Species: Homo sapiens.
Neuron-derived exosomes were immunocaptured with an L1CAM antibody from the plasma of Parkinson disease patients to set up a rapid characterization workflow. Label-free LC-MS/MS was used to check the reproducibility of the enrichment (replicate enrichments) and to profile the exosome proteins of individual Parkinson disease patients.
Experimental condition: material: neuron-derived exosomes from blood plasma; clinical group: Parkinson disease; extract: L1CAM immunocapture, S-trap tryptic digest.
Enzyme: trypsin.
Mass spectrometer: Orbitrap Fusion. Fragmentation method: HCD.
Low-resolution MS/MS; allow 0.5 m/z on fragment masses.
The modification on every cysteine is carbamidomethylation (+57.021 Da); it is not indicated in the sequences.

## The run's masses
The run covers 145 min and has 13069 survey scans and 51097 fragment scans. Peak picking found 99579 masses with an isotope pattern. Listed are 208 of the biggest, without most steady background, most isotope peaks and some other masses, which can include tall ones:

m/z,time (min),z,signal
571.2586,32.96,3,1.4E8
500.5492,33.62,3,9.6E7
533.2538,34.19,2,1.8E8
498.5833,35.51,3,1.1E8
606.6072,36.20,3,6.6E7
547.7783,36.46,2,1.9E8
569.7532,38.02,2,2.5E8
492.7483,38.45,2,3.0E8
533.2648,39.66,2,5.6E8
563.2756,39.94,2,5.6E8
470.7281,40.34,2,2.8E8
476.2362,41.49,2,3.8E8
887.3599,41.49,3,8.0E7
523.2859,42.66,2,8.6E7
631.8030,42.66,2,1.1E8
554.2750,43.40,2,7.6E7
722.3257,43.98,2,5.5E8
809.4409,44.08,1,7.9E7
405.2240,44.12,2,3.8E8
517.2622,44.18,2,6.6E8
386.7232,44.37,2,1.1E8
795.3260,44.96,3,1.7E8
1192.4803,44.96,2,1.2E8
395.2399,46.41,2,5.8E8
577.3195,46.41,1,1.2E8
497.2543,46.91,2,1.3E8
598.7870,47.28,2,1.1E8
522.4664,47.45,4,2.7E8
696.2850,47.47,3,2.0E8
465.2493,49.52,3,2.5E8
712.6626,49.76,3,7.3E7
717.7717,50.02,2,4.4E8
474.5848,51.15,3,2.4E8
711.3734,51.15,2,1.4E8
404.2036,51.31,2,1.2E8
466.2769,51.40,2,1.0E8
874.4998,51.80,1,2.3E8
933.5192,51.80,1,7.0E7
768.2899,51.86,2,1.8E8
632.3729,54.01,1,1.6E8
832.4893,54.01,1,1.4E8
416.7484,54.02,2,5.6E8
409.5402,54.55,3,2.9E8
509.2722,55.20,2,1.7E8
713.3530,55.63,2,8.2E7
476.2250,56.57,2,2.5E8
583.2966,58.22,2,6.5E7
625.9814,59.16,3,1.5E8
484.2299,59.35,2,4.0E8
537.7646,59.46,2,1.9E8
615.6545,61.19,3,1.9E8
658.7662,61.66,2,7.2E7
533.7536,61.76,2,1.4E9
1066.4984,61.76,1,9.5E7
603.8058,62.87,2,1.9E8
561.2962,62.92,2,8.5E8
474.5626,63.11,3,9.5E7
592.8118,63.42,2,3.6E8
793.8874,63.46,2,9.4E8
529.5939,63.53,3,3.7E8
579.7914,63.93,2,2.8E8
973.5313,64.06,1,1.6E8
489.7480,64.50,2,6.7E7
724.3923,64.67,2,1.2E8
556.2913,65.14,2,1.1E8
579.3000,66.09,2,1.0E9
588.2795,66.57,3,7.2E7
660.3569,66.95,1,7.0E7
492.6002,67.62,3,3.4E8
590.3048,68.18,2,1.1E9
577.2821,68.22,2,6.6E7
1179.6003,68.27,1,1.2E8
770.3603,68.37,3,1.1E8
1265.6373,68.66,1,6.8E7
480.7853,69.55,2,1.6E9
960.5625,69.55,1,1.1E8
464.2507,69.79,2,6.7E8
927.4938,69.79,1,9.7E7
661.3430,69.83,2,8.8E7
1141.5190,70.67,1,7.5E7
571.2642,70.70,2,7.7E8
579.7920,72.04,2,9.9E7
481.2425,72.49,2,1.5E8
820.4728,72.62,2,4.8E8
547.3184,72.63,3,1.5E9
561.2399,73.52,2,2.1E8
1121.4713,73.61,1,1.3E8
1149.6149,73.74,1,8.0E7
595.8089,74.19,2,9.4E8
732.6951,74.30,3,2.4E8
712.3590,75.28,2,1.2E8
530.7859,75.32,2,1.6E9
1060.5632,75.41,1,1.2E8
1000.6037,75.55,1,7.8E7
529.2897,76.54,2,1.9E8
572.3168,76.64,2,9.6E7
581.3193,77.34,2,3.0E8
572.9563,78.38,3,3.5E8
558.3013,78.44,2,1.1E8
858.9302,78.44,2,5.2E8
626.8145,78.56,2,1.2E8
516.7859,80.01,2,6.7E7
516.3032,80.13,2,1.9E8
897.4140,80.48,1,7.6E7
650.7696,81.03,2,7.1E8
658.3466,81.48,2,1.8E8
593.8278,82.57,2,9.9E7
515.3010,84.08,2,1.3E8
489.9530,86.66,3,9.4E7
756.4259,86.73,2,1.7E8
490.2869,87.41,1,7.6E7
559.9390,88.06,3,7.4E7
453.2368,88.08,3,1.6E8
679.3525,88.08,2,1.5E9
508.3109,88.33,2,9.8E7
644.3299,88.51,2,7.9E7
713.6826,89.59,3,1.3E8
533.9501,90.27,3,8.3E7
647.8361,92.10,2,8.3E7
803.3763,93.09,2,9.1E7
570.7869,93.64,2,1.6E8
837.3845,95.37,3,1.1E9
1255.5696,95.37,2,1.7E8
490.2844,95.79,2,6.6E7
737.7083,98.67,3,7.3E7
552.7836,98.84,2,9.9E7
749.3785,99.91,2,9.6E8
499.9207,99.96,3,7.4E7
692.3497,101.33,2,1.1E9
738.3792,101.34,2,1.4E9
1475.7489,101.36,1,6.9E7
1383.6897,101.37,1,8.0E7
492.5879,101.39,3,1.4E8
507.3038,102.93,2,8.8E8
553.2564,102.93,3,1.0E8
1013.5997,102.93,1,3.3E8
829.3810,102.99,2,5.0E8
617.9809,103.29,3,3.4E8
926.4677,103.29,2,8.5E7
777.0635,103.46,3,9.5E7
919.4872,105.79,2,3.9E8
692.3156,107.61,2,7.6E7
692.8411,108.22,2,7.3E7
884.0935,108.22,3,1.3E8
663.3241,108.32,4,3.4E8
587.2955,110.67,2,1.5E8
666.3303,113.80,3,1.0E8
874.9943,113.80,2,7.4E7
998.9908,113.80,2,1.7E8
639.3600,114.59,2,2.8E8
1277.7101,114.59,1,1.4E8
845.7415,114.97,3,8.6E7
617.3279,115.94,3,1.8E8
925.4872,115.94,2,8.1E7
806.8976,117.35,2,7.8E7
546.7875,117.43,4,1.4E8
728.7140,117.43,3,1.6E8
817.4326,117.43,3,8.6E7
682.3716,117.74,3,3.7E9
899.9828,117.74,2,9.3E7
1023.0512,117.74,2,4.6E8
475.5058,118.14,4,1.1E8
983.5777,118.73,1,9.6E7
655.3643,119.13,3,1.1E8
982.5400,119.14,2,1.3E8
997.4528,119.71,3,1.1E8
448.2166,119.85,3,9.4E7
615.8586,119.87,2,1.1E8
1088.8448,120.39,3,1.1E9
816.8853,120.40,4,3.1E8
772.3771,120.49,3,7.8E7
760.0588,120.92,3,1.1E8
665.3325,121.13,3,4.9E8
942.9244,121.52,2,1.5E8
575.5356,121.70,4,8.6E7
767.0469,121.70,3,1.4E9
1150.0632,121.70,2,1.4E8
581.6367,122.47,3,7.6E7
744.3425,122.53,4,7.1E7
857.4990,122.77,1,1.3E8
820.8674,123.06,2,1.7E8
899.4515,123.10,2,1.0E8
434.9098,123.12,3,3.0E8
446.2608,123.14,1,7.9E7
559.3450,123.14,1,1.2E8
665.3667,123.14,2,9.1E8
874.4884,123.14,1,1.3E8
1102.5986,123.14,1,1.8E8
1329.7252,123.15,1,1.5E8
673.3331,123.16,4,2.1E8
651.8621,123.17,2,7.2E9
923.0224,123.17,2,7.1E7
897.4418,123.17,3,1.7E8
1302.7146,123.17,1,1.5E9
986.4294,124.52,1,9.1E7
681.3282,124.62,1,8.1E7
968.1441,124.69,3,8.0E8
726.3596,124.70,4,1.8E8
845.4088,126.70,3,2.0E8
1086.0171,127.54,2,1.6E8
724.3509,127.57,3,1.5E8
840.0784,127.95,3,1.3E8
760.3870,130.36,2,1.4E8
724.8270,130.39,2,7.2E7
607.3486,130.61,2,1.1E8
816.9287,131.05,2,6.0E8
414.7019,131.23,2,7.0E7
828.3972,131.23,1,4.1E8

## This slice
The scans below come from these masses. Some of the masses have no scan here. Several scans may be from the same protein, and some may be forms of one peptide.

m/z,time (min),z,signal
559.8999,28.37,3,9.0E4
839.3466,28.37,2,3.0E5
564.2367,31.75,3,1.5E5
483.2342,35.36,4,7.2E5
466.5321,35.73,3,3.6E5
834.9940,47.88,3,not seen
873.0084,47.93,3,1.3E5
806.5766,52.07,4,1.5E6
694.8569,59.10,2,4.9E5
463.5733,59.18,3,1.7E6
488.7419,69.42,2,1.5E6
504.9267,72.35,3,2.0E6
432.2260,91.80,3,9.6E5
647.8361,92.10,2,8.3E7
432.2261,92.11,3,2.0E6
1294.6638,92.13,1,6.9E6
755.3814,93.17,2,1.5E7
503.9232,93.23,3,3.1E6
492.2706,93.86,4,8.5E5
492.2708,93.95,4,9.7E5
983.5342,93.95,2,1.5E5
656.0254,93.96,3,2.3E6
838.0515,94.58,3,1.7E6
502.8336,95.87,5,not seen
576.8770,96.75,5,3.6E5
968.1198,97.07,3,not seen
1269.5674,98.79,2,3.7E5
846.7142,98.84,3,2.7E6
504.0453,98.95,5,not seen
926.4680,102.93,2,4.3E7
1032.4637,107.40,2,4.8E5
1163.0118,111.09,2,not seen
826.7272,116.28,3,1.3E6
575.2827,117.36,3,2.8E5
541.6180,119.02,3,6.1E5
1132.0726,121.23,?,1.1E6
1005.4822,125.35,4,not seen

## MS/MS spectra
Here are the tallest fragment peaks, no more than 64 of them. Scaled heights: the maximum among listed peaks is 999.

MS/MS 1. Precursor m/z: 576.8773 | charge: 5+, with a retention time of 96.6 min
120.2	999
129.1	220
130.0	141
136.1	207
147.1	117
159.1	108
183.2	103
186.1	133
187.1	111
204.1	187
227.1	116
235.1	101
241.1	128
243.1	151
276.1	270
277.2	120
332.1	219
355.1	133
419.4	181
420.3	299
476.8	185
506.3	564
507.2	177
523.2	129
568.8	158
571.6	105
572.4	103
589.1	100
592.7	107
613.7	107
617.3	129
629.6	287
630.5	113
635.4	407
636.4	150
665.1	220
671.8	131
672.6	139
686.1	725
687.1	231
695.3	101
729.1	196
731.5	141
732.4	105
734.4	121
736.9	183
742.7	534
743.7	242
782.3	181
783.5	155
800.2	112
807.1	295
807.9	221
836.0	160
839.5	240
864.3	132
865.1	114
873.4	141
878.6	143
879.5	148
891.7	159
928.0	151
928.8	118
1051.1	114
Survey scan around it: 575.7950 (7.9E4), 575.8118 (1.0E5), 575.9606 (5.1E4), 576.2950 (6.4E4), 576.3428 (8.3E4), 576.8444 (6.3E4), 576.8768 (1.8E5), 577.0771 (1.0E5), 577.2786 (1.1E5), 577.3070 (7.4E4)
Annotated peaks: immonium F (120.2); immonium Y (136.1); y1 (147.1); y2-H2O or b3^2+ (186.1); y2 (204.1); b2 (243.1); y4 (332.1); y5 (419.4); y6 (506.3); y6 isotope (507.2); y7-H2O (617.3); b10^2+ (629.6); y7 (635.4); y7 isotope (636.4); b11^2+ (686.1); b12^2+ (742.7); y8 (782.3); b13^2+ (807.1); b15^2+ (864.3); b16^2+ (928.0)
Match: LEKEIETYHNLLEGGQEDFESSGAGK
Probability correct: 99%
Protein: Keratin, type I cytoskeletal 9 (KRT9, P35527) (or a close relative), a common contaminant

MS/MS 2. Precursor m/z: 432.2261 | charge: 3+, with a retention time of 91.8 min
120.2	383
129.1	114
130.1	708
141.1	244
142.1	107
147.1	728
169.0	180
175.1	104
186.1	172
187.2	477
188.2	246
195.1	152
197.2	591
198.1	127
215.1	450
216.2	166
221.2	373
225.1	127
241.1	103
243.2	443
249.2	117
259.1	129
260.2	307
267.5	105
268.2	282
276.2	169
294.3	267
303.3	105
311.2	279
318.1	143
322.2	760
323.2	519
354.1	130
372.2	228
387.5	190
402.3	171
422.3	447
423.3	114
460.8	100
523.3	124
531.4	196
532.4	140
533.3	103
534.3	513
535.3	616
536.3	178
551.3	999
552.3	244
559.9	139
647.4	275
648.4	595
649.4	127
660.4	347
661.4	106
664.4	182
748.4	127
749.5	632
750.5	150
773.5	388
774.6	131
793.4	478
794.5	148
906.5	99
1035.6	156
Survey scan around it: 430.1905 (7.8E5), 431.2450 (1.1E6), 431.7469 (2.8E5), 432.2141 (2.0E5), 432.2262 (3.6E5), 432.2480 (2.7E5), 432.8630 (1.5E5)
Annotated peaks: y1-H2O (129.1); y1-NH3 (130.1); y1 (147.1); b2 (195.1); y2 (260.2); b5^2+ or b3-H2O (276.2); b3 (294.3); y3-NH3 (372.2); b4 (422.3); b4 isotope (423.3); b5 (551.3); b5 isotope (552.3); b6 (664.4); b7 (793.4); b7 isotope (794.5); b8 (906.5); b9 (1035.6)
Match: HGVQELEIELQ
Probability correct: 99%
Protein: Keratin, type I cytoskeletal 9 (KRT9, P35527) (or a close relative), a common contaminant

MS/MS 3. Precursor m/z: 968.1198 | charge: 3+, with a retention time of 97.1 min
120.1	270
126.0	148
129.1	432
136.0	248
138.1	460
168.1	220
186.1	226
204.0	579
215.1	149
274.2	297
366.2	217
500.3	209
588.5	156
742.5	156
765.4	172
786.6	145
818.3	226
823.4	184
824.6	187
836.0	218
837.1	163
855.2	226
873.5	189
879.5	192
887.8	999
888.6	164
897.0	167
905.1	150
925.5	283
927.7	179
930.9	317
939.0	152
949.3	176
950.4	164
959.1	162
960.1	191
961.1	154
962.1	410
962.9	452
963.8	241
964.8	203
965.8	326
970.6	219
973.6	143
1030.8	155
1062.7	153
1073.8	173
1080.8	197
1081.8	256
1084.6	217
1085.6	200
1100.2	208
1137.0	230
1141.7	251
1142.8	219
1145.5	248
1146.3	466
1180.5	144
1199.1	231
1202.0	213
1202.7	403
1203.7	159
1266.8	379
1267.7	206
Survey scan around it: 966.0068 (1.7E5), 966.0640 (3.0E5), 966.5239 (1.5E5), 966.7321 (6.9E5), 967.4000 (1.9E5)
Annotated peaks: immonium F (120.1); y1-H2O (129.1); immonium Y (136.0); y3^2+ (138.1); y2-H2O or b3^2+ (186.1); y2 (204.0); a2 (215.1); b4 (500.3); b6 or b12^2+ (742.5); y8-NH3 (765.4); y16^2+ (823.4); y24^3+ (887.8); y25^3+ (930.9); y18^2+ (949.3); precursor-H2O^3+ (962.1); y19^2+ (1030.8); y21^2+ (1145.5); b20^2+ (1199.1); y22^2+ (1202.0); y23^2+ (1266.8)
Match: LEKEIETYHNLLEGGQEDFESSGAGK plus a sodium ion in place of a proton (+21.982 Da), site not determined
Probability correct: 90%
Protein: Keratin, type I cytoskeletal 9 (KRT9, P35527) (or a close relative), a common contaminant

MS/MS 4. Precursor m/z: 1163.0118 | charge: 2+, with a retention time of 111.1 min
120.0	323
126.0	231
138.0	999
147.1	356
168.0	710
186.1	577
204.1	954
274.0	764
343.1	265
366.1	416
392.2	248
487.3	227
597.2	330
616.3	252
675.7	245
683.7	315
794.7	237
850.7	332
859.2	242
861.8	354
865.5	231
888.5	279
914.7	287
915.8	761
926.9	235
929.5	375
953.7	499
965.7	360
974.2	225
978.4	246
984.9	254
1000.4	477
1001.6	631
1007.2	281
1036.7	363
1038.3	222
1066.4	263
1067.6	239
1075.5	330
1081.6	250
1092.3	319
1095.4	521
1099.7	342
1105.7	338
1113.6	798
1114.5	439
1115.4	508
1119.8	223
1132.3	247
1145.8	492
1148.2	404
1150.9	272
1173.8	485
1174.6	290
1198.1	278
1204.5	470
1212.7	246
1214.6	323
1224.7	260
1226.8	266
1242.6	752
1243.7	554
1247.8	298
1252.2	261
Annotated peaks: immonium F (120.0); y2 (147.1); y6 (597.2); y17^2+ (926.9); b8 (1000.4); y11-NH3 (1066.4); b9 (1113.6); b9 isotope (1114.5); b10-H2O (1224.7); b10 (1242.6); b10 isotope (1243.7)
Match: EIETYHNLLEGGQEDFESSGA
Probability correct: 70%
Close rivals: other, probability 30%
Protein: Keratin, type I cytoskeletal 9 (KRT9, P35527) (or a close relative), a common contaminant, if the peptide is right

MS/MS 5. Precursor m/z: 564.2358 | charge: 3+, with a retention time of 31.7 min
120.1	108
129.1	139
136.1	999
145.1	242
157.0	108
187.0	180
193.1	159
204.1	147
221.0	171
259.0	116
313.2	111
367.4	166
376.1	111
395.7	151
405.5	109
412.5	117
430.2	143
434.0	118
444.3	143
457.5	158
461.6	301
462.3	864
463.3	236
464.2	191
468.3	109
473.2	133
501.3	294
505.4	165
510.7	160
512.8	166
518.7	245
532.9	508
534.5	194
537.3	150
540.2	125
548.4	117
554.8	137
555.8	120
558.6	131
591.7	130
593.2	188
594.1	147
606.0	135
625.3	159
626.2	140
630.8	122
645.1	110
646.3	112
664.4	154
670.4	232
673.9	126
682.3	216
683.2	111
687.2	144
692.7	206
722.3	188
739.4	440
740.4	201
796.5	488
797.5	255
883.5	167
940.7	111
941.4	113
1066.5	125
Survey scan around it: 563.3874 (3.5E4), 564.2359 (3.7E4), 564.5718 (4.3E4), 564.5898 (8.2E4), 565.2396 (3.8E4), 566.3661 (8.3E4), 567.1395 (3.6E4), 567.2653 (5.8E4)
Annotated peaks: y1-H2O (129.1); immonium Y (136.1); a2 (193.1); y2 (204.1); b2 (221.0); y7^2+ (313.2); y6-H2O (444.3); y6 (462.3); y6 isotope (463.3); b12^2+ or y13-H2O^2+ (505.4); precursor-H2O^3+ (558.6); b6 (593.2); y7 (625.3); b7-H2O (646.3); b7 or y8-H2O (664.4); y8 (682.3); y8 isotope (683.2); y9-NH3 (722.3); y9 (739.4); y9 isotope (740.4); y10 (796.5); y10 isotope (797.5); y11 (883.5); b13 (1066.5)
Match: YGGGEEASGSGGGYGGGSGK
Probability correct: 99%
Protein: Keratin, type I cytoskeletal 9 (KRT9, P35527) (or a close relative), a common contaminant

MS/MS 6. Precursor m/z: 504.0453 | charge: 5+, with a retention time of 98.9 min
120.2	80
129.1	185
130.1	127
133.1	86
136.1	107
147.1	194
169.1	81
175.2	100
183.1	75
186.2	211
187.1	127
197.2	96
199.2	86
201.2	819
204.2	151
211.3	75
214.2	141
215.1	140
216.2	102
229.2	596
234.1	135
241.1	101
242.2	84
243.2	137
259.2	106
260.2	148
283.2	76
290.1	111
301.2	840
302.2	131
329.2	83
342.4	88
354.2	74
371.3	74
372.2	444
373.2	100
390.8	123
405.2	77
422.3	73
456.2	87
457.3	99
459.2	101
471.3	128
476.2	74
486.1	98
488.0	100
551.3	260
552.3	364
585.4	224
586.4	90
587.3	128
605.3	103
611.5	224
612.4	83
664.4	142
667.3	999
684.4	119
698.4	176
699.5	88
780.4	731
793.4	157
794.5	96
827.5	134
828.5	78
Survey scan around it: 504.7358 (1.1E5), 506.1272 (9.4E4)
Annotated peaks: y1-H2O (129.1); y1 (147.1); y2-H2O (186.2); y2 (204.2); b2-H2O (241.1); b2 (259.2); y3-H2O (283.2); y3 (301.2); y4-H2O (354.2); y4 (372.2); y4 isotope (373.2); y5 (471.3); y6 (585.4); y6 isotope (586.4); b5 (605.3); y7 (698.4); y7 isotope (699.5); y8 (827.5); y8 isotope (828.5)
Match: EEMSQLTGQNSGDVNVEINVAPGK
Probability correct: 90%
Protein: Keratin, type I cytoskeletal 9 (KRT9, P35527) (or a close relative), a common contaminant

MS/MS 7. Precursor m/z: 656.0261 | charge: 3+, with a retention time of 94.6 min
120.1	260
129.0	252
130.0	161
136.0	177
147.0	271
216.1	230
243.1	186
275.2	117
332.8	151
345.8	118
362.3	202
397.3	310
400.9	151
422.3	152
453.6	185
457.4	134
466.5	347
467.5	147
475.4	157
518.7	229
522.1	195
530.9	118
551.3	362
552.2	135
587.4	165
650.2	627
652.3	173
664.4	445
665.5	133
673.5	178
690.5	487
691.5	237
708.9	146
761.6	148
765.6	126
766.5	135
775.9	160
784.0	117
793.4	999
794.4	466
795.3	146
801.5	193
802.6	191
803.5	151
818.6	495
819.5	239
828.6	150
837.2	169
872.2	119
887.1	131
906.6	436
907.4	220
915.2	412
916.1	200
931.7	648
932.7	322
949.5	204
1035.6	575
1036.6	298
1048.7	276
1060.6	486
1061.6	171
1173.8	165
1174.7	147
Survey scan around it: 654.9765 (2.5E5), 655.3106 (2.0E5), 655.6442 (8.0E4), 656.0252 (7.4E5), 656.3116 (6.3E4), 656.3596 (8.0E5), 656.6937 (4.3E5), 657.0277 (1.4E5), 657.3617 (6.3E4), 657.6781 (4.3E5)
Against scan 2, this peptide measures about 671.40 Da heavier. Recurring here: scan 2's b4, b5, b6, b7, b8 and b9. Shifted by that mass: scan 2's y1 to 818.6 (y7 here), y2 to 931.7 (y8 here).
Annotated peaks: y1 (147.0); y2 (275.2); b6^2+ (332.8); y6^2+ (345.8); y3 (362.3); b7^2+ (397.3); b4 (422.3); y8-H2O^2+ or y4-H2O (457.4); y8^2+ (466.5); y4 (475.4); y9^2+ (530.9); b5 (551.3); b5 isotope (552.2); y10^2+ (587.4); precursor-H2O^3+ (650.2); b6 (664.4); b6 isotope (665.5); y6-NH3 or b12-H2O^2+ (673.5); y6 (690.5); y6 isotope (691.5); b7 (793.4); b7 isotope (794.4); y7-NH3 (801.5); y7 (818.6); y7 isotope (819.5); y14^2+ (837.2); b8 (906.6); b8 isotope (907.4); y16^2+ (915.2); y8 (931.7); y8 isotope (932.7); b9 (1035.6); b9 isotope (1036.6); y9 (1060.6); y9 isotope (1061.6); y10 (1173.8); y10 isotope (1174.7)
Match: HGVQELEIELQSQLSKK
Probability correct: 99%
Protein: Keratin, type I cytoskeletal 9 (KRT9, P35527) (or a close relative), a common contaminant

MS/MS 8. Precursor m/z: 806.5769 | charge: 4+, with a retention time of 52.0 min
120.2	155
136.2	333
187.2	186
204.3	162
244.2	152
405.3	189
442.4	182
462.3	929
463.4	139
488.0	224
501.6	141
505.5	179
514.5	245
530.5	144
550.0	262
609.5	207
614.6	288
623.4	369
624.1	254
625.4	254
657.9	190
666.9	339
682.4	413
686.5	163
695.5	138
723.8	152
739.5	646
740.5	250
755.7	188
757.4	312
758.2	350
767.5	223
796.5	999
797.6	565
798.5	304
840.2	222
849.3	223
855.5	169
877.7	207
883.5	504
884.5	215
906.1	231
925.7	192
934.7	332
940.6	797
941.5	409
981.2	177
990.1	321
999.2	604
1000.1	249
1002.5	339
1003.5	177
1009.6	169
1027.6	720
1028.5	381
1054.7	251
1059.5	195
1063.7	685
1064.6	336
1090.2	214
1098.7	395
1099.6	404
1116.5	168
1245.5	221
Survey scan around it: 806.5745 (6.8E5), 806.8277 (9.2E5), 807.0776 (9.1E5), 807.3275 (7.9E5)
Compared with scan 5, the neutral mass is about 1532.59 Da heavier. The peaks in common include scan 5's y2, y6, y7, y8, y9, y10 and y11.
Annotated peaks: immonium F (120.2); immonium Y (136.2); y2-NH3 (187.2); y2 (204.3); y5 (405.3); y11^2+ (442.4); y6 (462.3); y6 isotope (463.4); y13^2+ (514.5); b14^2+ (530.5); y14^2+ or b15-H2O^2+ (550.0); y15^2+ or b16-H2O^2+ (614.6); b16^2+ (623.4); y7 (625.4); b17^2+ (666.9); y8 (682.4); b18^2+ (695.5); b19^2+ (723.8); y9 (739.5); y9 isotope (740.5); b20^2+ (767.5); y10 (796.5); y10 isotope (797.6); b21^2+ (849.3); b12 (855.5); b22^2+ (877.7); y11 (883.5); y11 isotope (884.5); b23^2+ (906.1); b24-H2O^2+ (925.7); b24^2+ (934.7); y12 (940.6); y12 isotope (941.5); y24-H2O^2+ (981.2); y24^2+ (990.1); b25^2+ (999.2); b13 (1002.5); b13 isotope (1003.5); y13-H2O (1009.6); y13 (1027.6); y13 isotope (1028.5); y25^2+ or b26-H2O^2+ (1054.7); b14 (1059.5); b26^2+ (1063.7); b27-H2O^2+ (1090.2); y14 (1098.7); b15 (1116.5); b16 (1245.5)
Match: GGSGGSHGGGSGFGGESGGSYGGGEEASGSGGGYGGGSGK
Probability correct: 99%
Protein: Keratin, type I cytoskeletal 9 (KRT9, P35527) (or a close relative), a common contaminant

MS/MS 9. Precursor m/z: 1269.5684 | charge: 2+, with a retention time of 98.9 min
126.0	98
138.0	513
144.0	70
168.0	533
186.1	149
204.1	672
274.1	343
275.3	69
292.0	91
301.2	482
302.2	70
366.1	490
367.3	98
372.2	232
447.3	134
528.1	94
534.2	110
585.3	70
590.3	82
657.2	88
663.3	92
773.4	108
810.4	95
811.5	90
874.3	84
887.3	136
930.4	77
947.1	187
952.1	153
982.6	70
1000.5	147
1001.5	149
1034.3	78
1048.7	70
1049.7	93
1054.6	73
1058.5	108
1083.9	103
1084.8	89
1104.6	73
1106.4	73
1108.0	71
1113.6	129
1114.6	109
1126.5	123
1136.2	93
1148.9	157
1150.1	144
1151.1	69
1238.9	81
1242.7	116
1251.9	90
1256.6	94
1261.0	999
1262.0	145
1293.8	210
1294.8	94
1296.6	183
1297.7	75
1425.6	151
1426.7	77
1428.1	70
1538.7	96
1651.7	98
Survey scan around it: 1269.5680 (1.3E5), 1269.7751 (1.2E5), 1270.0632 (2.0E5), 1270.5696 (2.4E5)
Annotated peaks: y2-H2O (186.1); y2 (204.1); b3 (372.2); y5 (447.3); y6 (534.2); y7 (663.3); b6 (773.4); y8 (810.4); b7 (887.3); y18^2+ (952.1); b8-H2O (982.6); b8 (1000.5); y10 (1054.6); b9 (1113.6); b9 isotope (1114.6); y21^2+ (1148.9); b10 (1242.7); y13 (1296.6); y13 isotope (1297.7); y14 (1425.6); y14 isotope (1426.7); y15 (1538.7); y16 (1651.7)
Match: EIETYHNLLEGGQEDFESS(+27.99)GAGK
Probability correct: 85%
Close rivals: other, probability 15%
Protein: Keratin, type I cytoskeletal 9 (KRT9, P35527) (or a close relative), a common contaminant

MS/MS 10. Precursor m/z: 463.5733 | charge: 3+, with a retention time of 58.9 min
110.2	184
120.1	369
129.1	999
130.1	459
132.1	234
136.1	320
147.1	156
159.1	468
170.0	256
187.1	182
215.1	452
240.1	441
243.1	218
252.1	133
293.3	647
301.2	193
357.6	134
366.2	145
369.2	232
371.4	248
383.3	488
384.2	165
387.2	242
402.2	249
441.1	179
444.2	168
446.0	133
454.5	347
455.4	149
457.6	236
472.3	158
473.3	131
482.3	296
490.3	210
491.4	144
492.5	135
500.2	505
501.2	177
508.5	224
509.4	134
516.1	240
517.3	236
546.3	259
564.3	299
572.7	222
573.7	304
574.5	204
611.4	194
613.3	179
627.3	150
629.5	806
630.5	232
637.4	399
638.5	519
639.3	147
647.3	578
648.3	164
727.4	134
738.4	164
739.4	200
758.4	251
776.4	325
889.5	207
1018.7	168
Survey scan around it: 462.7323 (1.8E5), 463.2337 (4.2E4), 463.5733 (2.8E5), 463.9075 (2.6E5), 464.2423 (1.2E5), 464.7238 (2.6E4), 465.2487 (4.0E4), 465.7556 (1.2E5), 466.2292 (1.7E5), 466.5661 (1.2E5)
Annotated peaks: immonium H (110.2); y1 (132.1); immonium Y (136.1); a2 (215.1); b2 (243.1); y3-NH3 (366.2); y3 (383.3); y3 isotope (384.2); precursor-H2O^3+ (457.6); a4 (472.3); b4-H2O (482.3); b4 (500.2); b4 isotope (501.2); y4 (546.3); y9^2+ (573.7); b5 (613.3); b10^2+ (629.5); y10^2+ (638.5); y5 (647.3); y5 isotope (648.3); y6-H2O (758.4); y6 (776.4); y7 (889.5)
Match: LEKEIETYHNL
Probability correct: 99%
Protein: Keratin, type I cytoskeletal 9 (KRT9, P35527) (or a close relative), a common contaminant

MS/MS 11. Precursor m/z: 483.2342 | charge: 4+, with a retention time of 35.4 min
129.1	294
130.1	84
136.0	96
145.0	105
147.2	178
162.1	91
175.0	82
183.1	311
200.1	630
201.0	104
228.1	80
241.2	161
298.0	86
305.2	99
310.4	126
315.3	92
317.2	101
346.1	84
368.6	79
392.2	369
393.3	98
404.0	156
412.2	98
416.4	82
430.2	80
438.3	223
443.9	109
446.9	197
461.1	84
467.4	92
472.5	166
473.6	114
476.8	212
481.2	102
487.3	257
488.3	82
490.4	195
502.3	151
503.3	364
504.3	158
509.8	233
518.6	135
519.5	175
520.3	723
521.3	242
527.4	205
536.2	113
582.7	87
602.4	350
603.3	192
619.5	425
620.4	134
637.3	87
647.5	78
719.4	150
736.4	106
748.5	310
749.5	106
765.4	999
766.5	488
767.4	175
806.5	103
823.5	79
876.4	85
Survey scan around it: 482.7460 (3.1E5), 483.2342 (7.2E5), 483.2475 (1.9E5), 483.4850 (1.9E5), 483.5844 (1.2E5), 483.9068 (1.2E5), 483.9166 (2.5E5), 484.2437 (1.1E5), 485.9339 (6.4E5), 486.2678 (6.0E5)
Annotated peaks: y1-H2O (129.1); y1 (147.2); y2-H2O (200.1); y3 (305.2); y6^2+ or b5-H2O^2+ (310.4); b6^2+ (368.6); y4 (392.2); y4 isotope (393.3); y9^2+ (467.4); y5-NH3 (503.3); y5-NH3 isotope (504.3); y5 (520.3); y5 isotope (521.3); y6-NH3 (602.4); y6 (619.5); b5 (637.3); b6-NH3 (719.4); b6 (736.4); y7 (748.5); y7 isotope (749.5); b7-NH3 (806.5); b7 (823.5); y8 (876.4)
Match: QIEHEVSSSGQEVQSSAK
Probability correct: 99%
Protein: Keratin, type I cytoskeletal 9 (KRT9, P35527) (or a close relative), a common contaminant

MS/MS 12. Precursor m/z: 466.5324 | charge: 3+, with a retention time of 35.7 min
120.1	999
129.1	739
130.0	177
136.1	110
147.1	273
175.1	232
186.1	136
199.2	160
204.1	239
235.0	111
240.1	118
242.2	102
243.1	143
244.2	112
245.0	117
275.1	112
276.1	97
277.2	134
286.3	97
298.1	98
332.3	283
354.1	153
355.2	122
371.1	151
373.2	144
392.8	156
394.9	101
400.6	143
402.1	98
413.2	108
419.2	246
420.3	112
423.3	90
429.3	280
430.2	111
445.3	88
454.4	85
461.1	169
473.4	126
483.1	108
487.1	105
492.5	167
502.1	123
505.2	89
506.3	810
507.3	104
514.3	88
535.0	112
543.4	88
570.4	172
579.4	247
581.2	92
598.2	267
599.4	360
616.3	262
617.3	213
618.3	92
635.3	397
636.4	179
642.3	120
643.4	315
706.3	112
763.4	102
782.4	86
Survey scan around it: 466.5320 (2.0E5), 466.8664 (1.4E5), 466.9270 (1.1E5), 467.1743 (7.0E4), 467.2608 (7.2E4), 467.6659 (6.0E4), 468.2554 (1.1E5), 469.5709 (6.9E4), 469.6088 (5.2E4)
Relative to scan 1, this peptide measures about 1482.77 Da lighter. The peaks in common include scan 1's y1, y2, y4, y5, y6, y7 and y8.
Annotated peaks: immonium F (120.1); y1-H2O (129.1); y1 (147.1); y2-H2O (186.1); y2 (204.1); y3 (275.1); y4 (332.3); y5 (419.2); y6 (506.3); y6 isotope (507.3); b6-H2O or b12^2+ (598.2); b6 (616.3); y7 (635.3); y7 isotope (636.4); y8 (782.4)
Match: EGGQEDFESSGAGK
Probability correct: 99%
Protein: Keratin, type I cytoskeletal 9 (KRT9, P35527) (or a close relative), a common contaminant

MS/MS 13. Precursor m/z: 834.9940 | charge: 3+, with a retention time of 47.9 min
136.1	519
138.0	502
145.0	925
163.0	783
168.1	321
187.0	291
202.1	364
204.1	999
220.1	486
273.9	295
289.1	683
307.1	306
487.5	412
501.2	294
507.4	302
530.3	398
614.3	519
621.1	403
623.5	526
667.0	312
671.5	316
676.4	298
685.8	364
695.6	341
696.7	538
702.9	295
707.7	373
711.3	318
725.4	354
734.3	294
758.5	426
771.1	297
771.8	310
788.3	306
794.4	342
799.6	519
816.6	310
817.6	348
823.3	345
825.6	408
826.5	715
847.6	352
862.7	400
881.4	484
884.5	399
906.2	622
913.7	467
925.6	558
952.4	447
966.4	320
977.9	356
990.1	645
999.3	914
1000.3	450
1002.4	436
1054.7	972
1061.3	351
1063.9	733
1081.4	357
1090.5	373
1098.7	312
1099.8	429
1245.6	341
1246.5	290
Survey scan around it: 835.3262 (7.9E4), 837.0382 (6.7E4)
Compared with scan 8, this peptide measures about 720.32 Da lighter. Shared peaks include that scan's b13, b14^2+, b16, b16^2+, b17^2+, b18^2+, b23^2+ and b25^2+. Moved by the same mass: that scan's y11 to 163.0 (y2 here), y12 to 220.1 (y3 here), y13 to 307.1 (y4 here).
Annotated peaks: immonium Y (136.1); y2 (163.0); b3 (202.1); y3 (220.1); y4 (307.1); y6 (507.4); b14^2+ (530.3); b16^2+ (623.5); b17^2+ (667.0); b18^2+ (695.6); b10 (711.3); b23^2+ (906.2); b25^2+ (999.3); b13 (1002.4); b16 (1245.6); b16 isotope (1246.5)
Match: GGSGGSHGGGSGFGGESGGSYGGGEEASGSG
Probability correct: 90%
Protein: Keratin, type I cytoskeletal 9 (KRT9, P35527) (or a close relative), a common contaminant

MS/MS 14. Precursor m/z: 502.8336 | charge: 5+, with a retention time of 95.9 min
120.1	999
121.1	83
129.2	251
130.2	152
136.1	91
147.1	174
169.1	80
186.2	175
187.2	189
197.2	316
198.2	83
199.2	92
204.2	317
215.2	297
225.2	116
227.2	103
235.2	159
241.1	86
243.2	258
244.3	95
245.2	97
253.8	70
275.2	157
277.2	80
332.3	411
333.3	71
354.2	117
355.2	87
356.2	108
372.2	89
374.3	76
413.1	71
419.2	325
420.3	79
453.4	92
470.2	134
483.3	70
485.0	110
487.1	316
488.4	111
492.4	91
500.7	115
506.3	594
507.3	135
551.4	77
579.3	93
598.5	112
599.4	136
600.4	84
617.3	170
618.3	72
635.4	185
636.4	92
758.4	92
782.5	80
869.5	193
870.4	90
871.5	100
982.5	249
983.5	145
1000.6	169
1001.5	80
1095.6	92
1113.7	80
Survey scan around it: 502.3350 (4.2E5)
Against scan 9, this peptide measures about 27.99 Da lighter. Shared peaks include that scan's b3, b8, b9 and y2. Shifted by that mass: scan 9's y5 to 419.2, y6 to 506.3, y7 to 635.4, y8 to 782.5.
Annotated peaks: immonium F (120.1); y1-H2O (129.2); immonium Y (136.1); y1 (147.1); y2-H2O (186.2); y2-NH3 (187.2); y2 (204.2); a2 (215.2); b2-H2O (225.2); b2 (243.2); y6^2+ (253.8); y3 (275.2); y4 (332.3); b3-H2O (354.2); b3 (372.2); y5 (419.2); y5 isotope (420.3); y6 (506.3); y6 isotope (507.3); y7-H2O (617.3); y7 (635.4); y8 (782.5); y17^2+ or b7-H2O (869.5); b8-H2O (982.5); b8 (1000.6); b8 isotope (1001.5); b9-H2O (1095.6); b9 (1113.7)
Match: EIETYHNLLEGGQEDFESSGAGK
Probability correct: 99%
Protein: Keratin, type I cytoskeletal 9 (KRT9, P35527) (or a close relative), a common contaminant

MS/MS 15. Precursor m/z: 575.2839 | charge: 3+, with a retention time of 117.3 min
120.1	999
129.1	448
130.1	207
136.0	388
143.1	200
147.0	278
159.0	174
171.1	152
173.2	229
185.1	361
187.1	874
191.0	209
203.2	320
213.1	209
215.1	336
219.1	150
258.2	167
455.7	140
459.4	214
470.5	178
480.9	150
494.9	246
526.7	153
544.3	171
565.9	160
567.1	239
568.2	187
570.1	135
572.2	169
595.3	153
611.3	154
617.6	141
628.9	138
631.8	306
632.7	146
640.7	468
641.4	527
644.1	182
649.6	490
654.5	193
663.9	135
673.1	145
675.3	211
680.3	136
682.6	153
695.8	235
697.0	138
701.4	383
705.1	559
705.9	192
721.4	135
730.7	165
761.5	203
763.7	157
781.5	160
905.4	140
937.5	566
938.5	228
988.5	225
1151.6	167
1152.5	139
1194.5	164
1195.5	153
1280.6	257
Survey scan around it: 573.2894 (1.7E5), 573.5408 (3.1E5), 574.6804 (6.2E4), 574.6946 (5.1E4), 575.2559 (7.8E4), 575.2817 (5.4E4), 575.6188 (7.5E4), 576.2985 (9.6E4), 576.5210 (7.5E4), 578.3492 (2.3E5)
Annotated peaks: immonium Y (136.0); y2-H2O (185.1); a2 (187.1); y2 (203.2); b2 (215.1); b8^2+ (494.9); b10-H2O^2+ or y10-H2O^2+ (631.8); b10^2+ or y10^2+ (640.7); b11^2+ (705.1); b12^2+ (761.5); b8 (988.5); b9 (1151.6); b9 isotope (1152.5); y10 or b10 (1280.6)
Match: TLNDMRQEYEQLIA
Probability correct: 50%
Close rivals: other, probability 50%
Protein: Keratin, type I cytoskeletal 9 (KRT9, P35527) (or a close relative), a common contaminant, if the peptide is right

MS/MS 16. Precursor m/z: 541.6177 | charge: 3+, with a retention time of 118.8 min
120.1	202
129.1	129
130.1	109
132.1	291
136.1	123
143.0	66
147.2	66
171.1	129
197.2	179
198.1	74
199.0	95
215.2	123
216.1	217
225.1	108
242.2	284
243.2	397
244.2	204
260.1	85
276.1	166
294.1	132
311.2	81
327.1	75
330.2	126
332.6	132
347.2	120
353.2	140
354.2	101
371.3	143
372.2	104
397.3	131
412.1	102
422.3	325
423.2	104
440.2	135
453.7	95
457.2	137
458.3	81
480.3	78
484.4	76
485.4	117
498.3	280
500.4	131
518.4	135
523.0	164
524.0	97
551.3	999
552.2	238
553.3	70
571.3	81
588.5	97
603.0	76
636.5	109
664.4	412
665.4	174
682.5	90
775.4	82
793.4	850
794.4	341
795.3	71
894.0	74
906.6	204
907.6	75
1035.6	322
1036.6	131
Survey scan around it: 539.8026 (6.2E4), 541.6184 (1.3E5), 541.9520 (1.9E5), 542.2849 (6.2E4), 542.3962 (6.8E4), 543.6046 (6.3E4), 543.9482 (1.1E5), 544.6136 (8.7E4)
Against scan 2, the neutral mass is about 328.17 Da heavier. The peaks in common include scan 2's b3, b4, b5, b6, b7, b8 and b9. Moved by the same mass: that scan's y2 to 588.5 (y5 here).
Annotated peaks: y1 (132.1); y2-H2O (242.2); y2-NH3 (243.2); y2 (260.1); b3-H2O or b5^2+ (276.1); b3 (294.1); y3-NH3 (330.2); b6^2+ (332.6); y3 (347.2); b7^2+ (397.3); b4 (422.3); b4 isotope (423.2); b8^2+ (453.7); y4-H2O (457.2); b9^2+ (518.4); b5 (551.3); b5 isotope (552.2); y5-NH3 (571.3); y5 (588.5); b6 (664.4); b6 isotope (665.4); b12^2+ (682.5); b7-H2O (775.4); b7 (793.4); b7 isotope (794.4); b8 (906.6); b8 isotope (907.6); b9 (1035.6); b9 isotope (1036.6)
Match: HGVQELEIELQSQL
Probability correct: 99%
Protein: Keratin, type I cytoskeletal 9 (KRT9, P35527) (or a close relative), a common contaminant

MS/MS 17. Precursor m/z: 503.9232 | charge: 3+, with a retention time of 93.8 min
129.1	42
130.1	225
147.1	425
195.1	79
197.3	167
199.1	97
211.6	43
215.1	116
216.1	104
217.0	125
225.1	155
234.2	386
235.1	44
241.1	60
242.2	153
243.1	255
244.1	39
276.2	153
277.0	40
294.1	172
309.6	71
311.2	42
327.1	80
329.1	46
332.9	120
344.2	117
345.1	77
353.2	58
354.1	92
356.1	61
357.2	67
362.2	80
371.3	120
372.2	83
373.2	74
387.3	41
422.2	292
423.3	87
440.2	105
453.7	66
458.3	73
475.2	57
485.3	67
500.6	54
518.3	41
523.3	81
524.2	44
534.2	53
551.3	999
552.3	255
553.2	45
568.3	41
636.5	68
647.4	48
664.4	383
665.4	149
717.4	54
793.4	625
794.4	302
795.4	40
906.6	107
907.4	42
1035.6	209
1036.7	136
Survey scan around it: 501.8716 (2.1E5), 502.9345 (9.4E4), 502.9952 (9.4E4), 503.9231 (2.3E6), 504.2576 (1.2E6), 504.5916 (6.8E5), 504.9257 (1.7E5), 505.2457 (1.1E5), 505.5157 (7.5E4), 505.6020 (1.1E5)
Against scan 16, this peptide measures about 113.08 Da lighter. Recurring here: that scan's b5, b6, b6^2+, b7, b8, b8^2+, b9 and b9^2+. Shifted by that mass: scan 16's y2 to 147.1 (y1 here), y3 to 234.2 (y2 here), y5 to 475.2 (y4 here).
Annotated peaks: y1-H2O (129.1); y1-NH3 (130.1); y1 (147.1); b2 (195.1); b4^2+ (211.6); y2-NH3 (217.0); y2 (234.2); b3-H2O or b5^2+ (276.2); b3 (294.1); b6^2+ (332.9); y3-H2O (344.2); y3 (362.2); b4 (422.2); b4 isotope (423.3); b8^2+ (453.7); y4-NH3 (458.3); y4 (475.2); b9^2+ (518.3); a5 (523.3); b5-NH3 (534.2); b5 (551.3); b5 isotope (552.3); b6-NH3 (647.4); b6 (664.4); b6 isotope (665.4); y6 (717.4); b7 (793.4); b7 isotope (794.4); b8 (906.6); b8 isotope (907.4); b9 (1035.6); b9 isotope (1036.7)
Match: HGVQELEIELQSQ
Probability correct: 99%
Protein: Keratin, type I cytoskeletal 9 (KRT9, P35527) (or a close relative), a common contaminant

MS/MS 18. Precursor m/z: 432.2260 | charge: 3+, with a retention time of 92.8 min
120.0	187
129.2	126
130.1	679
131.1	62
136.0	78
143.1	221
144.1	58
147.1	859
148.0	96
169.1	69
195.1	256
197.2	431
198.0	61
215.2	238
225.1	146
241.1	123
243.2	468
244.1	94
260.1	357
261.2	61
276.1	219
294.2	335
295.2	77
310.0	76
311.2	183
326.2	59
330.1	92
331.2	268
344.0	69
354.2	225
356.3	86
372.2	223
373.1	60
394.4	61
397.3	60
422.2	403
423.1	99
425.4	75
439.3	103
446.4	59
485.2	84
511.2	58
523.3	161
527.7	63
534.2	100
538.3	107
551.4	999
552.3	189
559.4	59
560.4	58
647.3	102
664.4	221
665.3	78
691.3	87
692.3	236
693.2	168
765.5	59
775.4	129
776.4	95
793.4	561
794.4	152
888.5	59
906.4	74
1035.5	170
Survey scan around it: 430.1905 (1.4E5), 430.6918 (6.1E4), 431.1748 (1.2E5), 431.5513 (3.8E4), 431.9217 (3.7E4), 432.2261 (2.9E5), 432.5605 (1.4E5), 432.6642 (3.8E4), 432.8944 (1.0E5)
The same precursor as scan 2. Shared peaks include that scan's b4, b5, b6, b7, b8, b9, y1 and y2.
Annotated peaks: y1-H2O (129.2); y1 (147.1); b2 (195.1); y2 (260.1); b5^2+ or b3-H2O (276.1); b3 (294.2); y3-NH3 (372.2); y3-NH3 isotope (373.1); b7^2+ (397.3); b4 (422.2); b4 isotope (423.1); b5 (551.4); b5 isotope (552.3); b6-NH3 (647.3); b6 (664.4); b6 isotope (665.3); b7-H2O (775.4); b7 (793.4); b7 isotope (794.4); b8-H2O (888.5); b8 (906.4); b9 (1035.5)
Match: HGVQELEIELQ
Probability correct: 99%
Protein: Keratin, type I cytoskeletal 9 (KRT9, P35527) (or a close relative), a common contaminant

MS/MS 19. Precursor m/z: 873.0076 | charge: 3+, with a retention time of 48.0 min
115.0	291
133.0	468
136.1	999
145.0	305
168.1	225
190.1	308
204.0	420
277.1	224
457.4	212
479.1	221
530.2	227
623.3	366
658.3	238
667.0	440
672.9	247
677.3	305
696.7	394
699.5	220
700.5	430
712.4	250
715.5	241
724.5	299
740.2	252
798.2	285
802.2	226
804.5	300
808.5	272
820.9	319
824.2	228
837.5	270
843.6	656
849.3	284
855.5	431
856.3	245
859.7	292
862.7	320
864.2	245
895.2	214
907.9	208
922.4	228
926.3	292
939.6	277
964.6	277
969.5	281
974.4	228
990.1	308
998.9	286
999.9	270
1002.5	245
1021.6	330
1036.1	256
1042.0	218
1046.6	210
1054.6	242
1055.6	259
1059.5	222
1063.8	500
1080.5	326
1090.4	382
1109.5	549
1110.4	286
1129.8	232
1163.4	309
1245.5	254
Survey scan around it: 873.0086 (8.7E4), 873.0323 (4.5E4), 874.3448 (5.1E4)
Relative to scan 13, the neutral mass is about 114.04 Da heavier. Shared peaks include scan 13's b13, b14^2+, b16, b16^2+, b17^2+ and b25^2+. Shifted by that mass: that scan's y2 to 277.1 (y4 here).
Annotated peaks: b2 (115.0); y2 (133.0); immonium Y (136.1); y3 (190.1); y4 (277.1); b14^2+ (530.2); b16^2+ (623.3); b17^2+ (667.0); b11 (798.2); b21^2+ (849.3); b12 (855.5); b12 isotope (856.3); y11 (864.2); a13 (974.4); b25-H2O^2+ (990.1); b25^2+ (998.9); b13 (1002.5); b26-H2O^2+ (1054.6); b14 (1059.5); b26^2+ (1063.8); b16 (1245.5)
Match: GGSGGSHGGGSGFGGESGGSYGGGEEASGSGGG
Probability correct: 90%
Protein: Keratin, type I cytoskeletal 9 (KRT9, P35527) (or a close relative), a common contaminant

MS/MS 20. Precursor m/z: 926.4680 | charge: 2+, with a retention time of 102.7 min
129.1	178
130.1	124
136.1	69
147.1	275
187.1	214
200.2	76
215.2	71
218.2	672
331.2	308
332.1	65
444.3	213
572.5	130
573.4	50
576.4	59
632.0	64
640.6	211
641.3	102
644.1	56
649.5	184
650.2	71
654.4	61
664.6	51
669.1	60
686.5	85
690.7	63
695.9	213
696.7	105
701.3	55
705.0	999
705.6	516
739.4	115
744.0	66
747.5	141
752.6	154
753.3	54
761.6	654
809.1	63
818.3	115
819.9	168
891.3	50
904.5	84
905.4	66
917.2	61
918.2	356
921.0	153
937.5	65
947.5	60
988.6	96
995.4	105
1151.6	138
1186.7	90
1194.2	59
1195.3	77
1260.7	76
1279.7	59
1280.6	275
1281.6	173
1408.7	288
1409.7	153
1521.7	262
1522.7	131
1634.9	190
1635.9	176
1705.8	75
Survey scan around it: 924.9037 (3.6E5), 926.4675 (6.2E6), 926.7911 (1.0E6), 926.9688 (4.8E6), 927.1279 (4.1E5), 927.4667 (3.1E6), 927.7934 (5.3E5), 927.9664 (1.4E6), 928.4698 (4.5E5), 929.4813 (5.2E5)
Annotated peaks: y1-H2O (129.1); immonium Y (136.1); y1 (147.1); a2 (187.1); y2-H2O (200.2); b2 (215.2); y2 (218.2); y3 (331.2); b4 or y4 (444.3); y5 (572.5); y5 isotope (573.4); b9^2+ (576.4); y11-H2O^2+ or b11-H2O^2+ (695.9); y11^2+ or b11^2+ (705.0); b12^2+ (761.6); y13^2+ (819.9); b8 (988.6); b9 (1151.6); y10-NH3 (1260.7); b10 (1280.6); b10 isotope (1281.6); y11 (1408.7); y11 isotope (1409.7); b12 (1521.7); b12 isotope (1522.7); b13 (1634.9); b13 isotope (1635.9); b14 (1705.8)
Match: TLNDMRQEYEQLIAK
Probability correct: 99%
Protein: Keratin, type I cytoskeletal 9 (KRT9, P35527) (or a close relative), a common contaminant

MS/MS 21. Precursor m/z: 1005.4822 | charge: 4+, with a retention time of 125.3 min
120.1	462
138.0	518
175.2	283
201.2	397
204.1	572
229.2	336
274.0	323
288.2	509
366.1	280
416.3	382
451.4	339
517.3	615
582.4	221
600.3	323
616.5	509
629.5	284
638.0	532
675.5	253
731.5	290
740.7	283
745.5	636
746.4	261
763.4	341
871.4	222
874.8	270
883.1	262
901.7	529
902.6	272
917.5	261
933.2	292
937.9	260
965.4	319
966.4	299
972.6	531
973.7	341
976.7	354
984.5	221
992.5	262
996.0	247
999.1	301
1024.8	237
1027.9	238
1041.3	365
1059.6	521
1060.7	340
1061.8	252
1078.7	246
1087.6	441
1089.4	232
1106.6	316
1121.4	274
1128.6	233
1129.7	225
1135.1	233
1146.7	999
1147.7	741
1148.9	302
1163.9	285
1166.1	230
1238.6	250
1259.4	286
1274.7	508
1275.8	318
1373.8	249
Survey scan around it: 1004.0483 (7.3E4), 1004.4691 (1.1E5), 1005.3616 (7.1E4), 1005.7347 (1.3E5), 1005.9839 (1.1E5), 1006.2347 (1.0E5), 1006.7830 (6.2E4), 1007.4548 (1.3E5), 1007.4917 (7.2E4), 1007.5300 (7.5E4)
Annotated peaks: y1 (175.2); a2 (201.2); b2 (229.2); y2 (288.2); y3 (416.3); y7^2+ (451.4); y4 (517.3); b5 (600.3); y5 (616.5); y11^2+ (638.0); y6 (745.5); y6 isotope (746.4); b6 (763.4); y7 (901.7); y7 isotope (902.6); y8 (972.6); y8 isotope (973.7); y19^2+ (1024.8); y9 (1059.6); y9 isotope (1060.7); y20^2+ (1089.4); b9 (1121.4); y10-H2O (1128.6); y10 (1146.7); y10 isotope (1147.7); b22^2+ (1259.4); y11 (1274.7); y11 isotope (1275.8); y12 (1373.8)
Match: DIENQYETQITQIEHEVSSSGQEVQSSAK(+27.99)EVTQLR
Probability correct: 90%
Protein: Keratin, type I cytoskeletal 9 (KRT9, P35527) (or a close relative), a common contaminant

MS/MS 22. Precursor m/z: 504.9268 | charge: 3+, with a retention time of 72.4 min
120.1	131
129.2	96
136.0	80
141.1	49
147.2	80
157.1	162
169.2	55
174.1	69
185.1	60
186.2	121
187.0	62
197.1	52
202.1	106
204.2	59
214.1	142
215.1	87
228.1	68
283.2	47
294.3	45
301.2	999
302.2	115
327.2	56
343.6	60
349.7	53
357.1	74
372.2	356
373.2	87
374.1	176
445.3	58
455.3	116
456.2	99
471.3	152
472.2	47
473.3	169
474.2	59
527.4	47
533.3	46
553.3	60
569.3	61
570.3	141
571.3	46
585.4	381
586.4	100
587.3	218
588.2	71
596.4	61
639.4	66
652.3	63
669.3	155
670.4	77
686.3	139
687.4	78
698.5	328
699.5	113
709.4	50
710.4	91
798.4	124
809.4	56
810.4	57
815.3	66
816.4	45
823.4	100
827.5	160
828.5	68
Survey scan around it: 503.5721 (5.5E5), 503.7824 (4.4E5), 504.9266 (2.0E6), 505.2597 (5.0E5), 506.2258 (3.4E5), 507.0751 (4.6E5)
Relative to scan 6, the neutral mass is about 1003.43 Da lighter. The peaks in common include that scan's y1, y2, y3, y4, y5, y6, y7 and y8.
Annotated peaks: y1-H2O (129.2); y1 (147.2); a2 (174.1); b2-NH3 (185.1); y2-H2O (186.2); b2 (202.1); y2 (204.2); y3-H2O (283.2); y3 (301.2); y7^2+ (349.7); b4-NH3 (357.1); y4 (372.2); y4 isotope (373.2); b4 (374.1); y5 (471.3); y5 isotope (472.2); b5 (473.3); b5 isotope (474.2); b6-H2O (569.3); b6-NH3 or y11^2+ (570.3); y6 (585.4); y6 isotope (586.4); b6 (587.3); b6 isotope (588.2); b7-NH3 (669.3); b7-NH3 isotope (670.4); b7 (686.3); b7 isotope (687.4); y7 (698.5); y7 isotope (699.5); b8-NH3 (798.4); y8-NH3 (810.4); b8 (815.3); y8 (827.5); y8 isotope (828.5)
Match: NSGDVNVEINVAPGK
Probability correct: 99%
Protein: Keratin, type I cytoskeletal 9 (KRT9, P35527) (or a close relative), a common contaminant

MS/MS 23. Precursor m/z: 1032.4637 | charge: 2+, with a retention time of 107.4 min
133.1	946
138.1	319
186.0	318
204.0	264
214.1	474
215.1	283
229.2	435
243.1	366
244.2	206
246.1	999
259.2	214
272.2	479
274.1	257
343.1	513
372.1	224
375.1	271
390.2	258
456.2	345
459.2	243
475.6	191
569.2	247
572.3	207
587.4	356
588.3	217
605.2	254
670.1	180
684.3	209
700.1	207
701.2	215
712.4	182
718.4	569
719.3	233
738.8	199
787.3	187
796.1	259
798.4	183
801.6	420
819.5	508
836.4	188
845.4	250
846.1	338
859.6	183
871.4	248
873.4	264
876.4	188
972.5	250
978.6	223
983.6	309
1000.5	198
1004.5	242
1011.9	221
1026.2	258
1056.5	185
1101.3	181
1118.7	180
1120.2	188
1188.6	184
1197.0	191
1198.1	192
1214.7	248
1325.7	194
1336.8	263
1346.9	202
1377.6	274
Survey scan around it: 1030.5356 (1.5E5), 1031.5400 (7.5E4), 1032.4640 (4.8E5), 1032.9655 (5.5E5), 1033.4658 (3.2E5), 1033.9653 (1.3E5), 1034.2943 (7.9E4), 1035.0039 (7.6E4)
Compared with scan 6, the neutral mass is about 452.28 Da lighter. Shared peaks include scan 6's b2 and b5. Shifted by that mass: that scan's y6 to 133.1 (y1 here), y7 to 246.1 (y2 here), y8 to 375.1 (y3 here).
Annotated peaks: y1 (133.1); y2 (246.1); b2 (259.2); b3-H2O (372.1); y3 (375.1); b3 (390.2); b4-H2O (459.2); b5-H2O (587.4); b5 (605.2); b6-H2O (700.1); b6-NH3 (701.2); b6 (718.4); b6 isotope (719.3); b7 (819.5); y8 (859.6); b8 (876.4); b9 (1004.5); b10-NH3 (1101.3); y11 (1188.6); y13 (1346.9); b13 (1377.6)
Match: EEMSQLTGQNSGDVNVEIN
Probability correct: 99%
Protein: Keratin, type I cytoskeletal 9 (KRT9, P35527) (or a close relative), a common contaminant

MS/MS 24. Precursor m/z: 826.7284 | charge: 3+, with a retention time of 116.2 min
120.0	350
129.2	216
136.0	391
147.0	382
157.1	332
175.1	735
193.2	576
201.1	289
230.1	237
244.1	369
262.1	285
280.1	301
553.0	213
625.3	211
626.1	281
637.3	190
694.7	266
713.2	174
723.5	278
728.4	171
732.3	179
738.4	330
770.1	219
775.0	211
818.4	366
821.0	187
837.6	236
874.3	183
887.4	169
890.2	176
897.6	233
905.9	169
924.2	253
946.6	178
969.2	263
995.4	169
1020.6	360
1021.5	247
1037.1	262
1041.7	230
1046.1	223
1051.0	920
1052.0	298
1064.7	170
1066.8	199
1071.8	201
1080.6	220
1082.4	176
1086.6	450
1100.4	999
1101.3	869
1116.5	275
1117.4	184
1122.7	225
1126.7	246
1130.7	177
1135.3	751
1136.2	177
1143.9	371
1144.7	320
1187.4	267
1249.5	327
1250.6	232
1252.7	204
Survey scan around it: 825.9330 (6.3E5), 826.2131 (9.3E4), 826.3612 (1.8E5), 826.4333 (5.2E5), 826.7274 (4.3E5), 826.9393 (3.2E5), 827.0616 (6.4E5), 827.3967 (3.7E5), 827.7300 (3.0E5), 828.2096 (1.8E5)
Annotated peaks: immonium Y (136.0); y2 (193.2); b2 (244.1); y3-H2O (262.1); y3 (280.1); b10^2+ (625.3); b12-H2O^2+ (723.5); b6 (728.4); b12^2+ (732.3); precursor-H2O^3+ (821.0); y8 (887.4); b8 (1020.6); b8 isotope (1021.5); b17-H2O^2+ (1041.7); b18^2+ (1100.4); y10 (1116.5); y10 isotope (1117.4); b19^2+ (1143.9); b20^2+ (1187.4); b10 (1249.5); b10 isotope (1250.6)
Match: KDIENQYETQITQIEHEVSSS
Probability correct: 99%
Protein: Keratin, type I cytoskeletal 9 (KRT9, P35527) (or a close relative), a common contaminant

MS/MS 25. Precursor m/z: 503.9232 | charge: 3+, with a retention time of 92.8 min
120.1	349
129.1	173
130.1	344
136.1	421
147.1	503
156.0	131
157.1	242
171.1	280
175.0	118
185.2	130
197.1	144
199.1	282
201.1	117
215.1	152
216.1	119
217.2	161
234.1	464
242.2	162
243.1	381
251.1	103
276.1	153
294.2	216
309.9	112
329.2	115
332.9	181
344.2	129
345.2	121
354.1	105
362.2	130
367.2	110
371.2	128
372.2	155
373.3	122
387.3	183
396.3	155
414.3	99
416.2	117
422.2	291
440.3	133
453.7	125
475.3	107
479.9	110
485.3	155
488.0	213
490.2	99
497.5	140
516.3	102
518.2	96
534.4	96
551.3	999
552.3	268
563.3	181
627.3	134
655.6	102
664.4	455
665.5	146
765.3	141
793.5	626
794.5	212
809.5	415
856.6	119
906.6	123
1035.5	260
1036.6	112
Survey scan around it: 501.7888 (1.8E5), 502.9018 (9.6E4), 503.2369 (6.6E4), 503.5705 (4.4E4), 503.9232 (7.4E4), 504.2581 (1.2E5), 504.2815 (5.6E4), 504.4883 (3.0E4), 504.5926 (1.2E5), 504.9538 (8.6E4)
Same precursor as scan 17. The peaks in common include scan 17's b8, b8^2+, b9, b9^2+, y1, y2, y3 and y4.
Annotated peaks: y1-H2O (129.1); y1-NH3 (130.1); y1 (147.1); y2 (234.1); b3-H2O or b5^2+ (276.1); b3 (294.2); b6^2+ (332.9); y3-H2O (344.2); y3 (362.2); b4 (422.2); b8^2+ (453.7); y4 (475.3); b9^2+ (518.2); b5 (551.3); b5 isotope (552.3); b6 (664.4); b6 isotope (665.5); b7 (793.5); b7 isotope (794.5); b8 (906.6); b9 (1035.5); b9 isotope (1036.6)
Match: HGVQELEIELQSQ
Probability correct: 99%
Protein: Keratin, type I cytoskeletal 9 (KRT9, P35527) (or a close relative), a common contaminant

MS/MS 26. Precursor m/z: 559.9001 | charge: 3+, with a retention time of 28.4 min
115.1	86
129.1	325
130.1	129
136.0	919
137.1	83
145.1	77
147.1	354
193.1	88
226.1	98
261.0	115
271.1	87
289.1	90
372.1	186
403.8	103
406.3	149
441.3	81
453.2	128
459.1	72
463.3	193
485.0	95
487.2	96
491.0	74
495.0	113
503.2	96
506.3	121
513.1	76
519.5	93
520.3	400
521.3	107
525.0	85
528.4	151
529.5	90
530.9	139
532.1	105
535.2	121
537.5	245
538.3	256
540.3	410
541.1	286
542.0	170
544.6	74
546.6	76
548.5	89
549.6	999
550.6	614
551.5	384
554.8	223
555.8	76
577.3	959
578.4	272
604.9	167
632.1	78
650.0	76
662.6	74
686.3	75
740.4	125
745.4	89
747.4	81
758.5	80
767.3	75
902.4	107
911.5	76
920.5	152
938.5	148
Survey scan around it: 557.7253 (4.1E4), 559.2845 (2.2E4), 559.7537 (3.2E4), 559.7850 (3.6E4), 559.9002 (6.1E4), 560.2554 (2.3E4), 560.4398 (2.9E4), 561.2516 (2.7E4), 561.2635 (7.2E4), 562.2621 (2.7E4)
Annotated peaks: immonium Y (136.0); b2 (145.1); b4-H2O (271.1); b4 (289.1); b11-H2O^2+ (403.8); y4 (406.3); b12^2+ (441.3); y5 (463.3); y12-H2O^2+ (491.0); y6 (520.3); y6 isotope (521.3); y13^2+ (528.4); y7 (577.3); y7 isotope (578.4); y17-H2O^2+ (686.3); y8 (740.4); y19-H2O^2+ (758.5); y11 (911.5); b13-H2O (920.5); b13 (938.5)
Match: SGGSYGGGGSGGGYGGGSGSR
Probability correct: 90%
Protein: Keratin, type I cytoskeletal 9 (KRT9, P35527) (or a close relative), a common contaminant

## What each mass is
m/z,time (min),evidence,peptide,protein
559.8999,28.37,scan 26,SGGSYGGGGSGGGYGGGSGSR,"KRT9 (or a close relative), a contaminant"
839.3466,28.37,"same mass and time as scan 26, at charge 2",SGGSYGGGGSGGGYGGGSGSR,"KRT9 (or a close relative), a contaminant"
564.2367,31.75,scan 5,YGGGEEASGSGGGYGGGSGK,"KRT9 (or a close relative), a contaminant"
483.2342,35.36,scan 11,QIEHEVSSSGQEVQSSAK,"KRT9 (or a close relative), a contaminant"
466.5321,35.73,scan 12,EGGQEDFESSGAGK,"KRT9 (or a close relative), a contaminant"
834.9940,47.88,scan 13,GGSGGSHGGGSGFGGESGGSYGGGEEASGSG,"KRT9 (or a close relative), a contaminant"
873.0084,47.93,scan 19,GGSGGSHGGGSGFGGESGGSYGGGEEASGSGGG,"KRT9 (or a close relative), a contaminant"
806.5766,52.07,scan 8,GGSGGSHGGGSGFGGESGGSYGGGEEASGSGGGYGGGSGK,"KRT9 (or a close relative), a contaminant"
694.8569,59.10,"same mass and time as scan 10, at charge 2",LEKEIETYHNL,"KRT9 (or a close relative), a contaminant"
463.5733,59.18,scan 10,LEKEIETYHNL,"KRT9 (or a close relative), a contaminant"
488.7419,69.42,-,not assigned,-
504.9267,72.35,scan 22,NSGDVNVEINVAPGK,"KRT9 (or a close relative), a contaminant"
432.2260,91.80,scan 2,HGVQELEIELQ,"KRT9 (or a close relative), a contaminant"
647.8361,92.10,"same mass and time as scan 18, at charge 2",HGVQELEIELQ,"KRT9 (or a close relative), a contaminant"
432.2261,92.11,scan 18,HGVQELEIELQ,"KRT9 (or a close relative), a contaminant"
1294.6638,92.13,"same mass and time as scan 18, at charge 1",HGVQELEIELQ,"KRT9 (or a close relative), a contaminant"
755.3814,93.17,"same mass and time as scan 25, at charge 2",HGVQELEIELQSQ,"KRT9 (or a close relative), a contaminant"
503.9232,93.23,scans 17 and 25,HGVQELEIELQSQ,"KRT9 (or a close relative), a contaminant"
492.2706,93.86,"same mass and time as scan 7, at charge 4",HGVQELEIELQSQLSKK,"KRT9 (or a close relative), a contaminant"
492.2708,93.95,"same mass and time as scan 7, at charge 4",HGVQELEIELQSQLSKK,"KRT9 (or a close relative), a contaminant"
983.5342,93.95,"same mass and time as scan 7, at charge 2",HGVQELEIELQSQLSKK,"KRT9 (or a close relative), a contaminant"
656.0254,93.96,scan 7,HGVQELEIELQSQLSKK,"KRT9 (or a close relative), a contaminant"
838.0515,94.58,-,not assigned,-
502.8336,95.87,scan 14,EIETYHNLLEGGQEDFESSGAGK,"KRT9 (or a close relative), a contaminant"
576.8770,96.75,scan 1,LEKEIETYHNLLEGGQEDFESSGAGK,"KRT9 (or a close relative), a contaminant"
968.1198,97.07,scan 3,"LEKEIETYHNLLEGGQEDFESSGAGK, carrying a sodium ion in place of a proton (+21.982 Da) at an undetermined site","KRT9 (or a close relative), a contaminant"
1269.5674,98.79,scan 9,EIETYHNLLEGGQEDFESS(+27.99)GAGK,"KRT9 (or a close relative), a contaminant"
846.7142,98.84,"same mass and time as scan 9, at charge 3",EIETYHNLLEGGQEDFESS(+27.99)GAGK,"KRT9 (or a close relative), a contaminant"
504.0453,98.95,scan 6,EEMSQLTGQNSGDVNVEINVAPGK,"KRT9 (or a close relative), a contaminant"
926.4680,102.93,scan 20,TLNDMRQEYEQLIAK,"KRT9 (or a close relative), a contaminant"
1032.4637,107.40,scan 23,EEMSQLTGQNSGDVNVEIN,"KRT9 (or a close relative), a contaminant"
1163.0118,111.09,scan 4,EIETYHNLLEGGQEDFESSGA (uncertain),"KRT9 (or a close relative), a contaminant, if the peptide is right"
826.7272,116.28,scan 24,KDIENQYETQITQIEHEVSSS,"KRT9 (or a close relative), a contaminant"
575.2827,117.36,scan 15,TLNDMRQEYEQLIA (only a guess),"KRT9 (or a close relative), a contaminant, if the peptide is right"
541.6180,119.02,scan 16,HGVQELEIELQSQL,"KRT9 (or a close relative), a contaminant"
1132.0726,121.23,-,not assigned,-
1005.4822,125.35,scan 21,DIENQYETQITQIEHEVSSSGQEVQSSAK(+27.99)EVTQLR,"KRT9 (or a close relative), a contaminant"

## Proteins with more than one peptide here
- Scans 1, 2, 3, 5, 6, 7, 8, 9, 10, 11, 12, 13, 14, 16, 17, 18, 19, 20, 21, 22, 23, 24, 25 and 26: 20 peptides of Keratin, type I cytoskeletal 9 (KRT9, P35527), a common contaminant. These scans cover residues 294-317, 322-336, 339-391, 447-472, 493-513 and 580-619 of its 623 residues. Scans 4 and 15 may belong here too.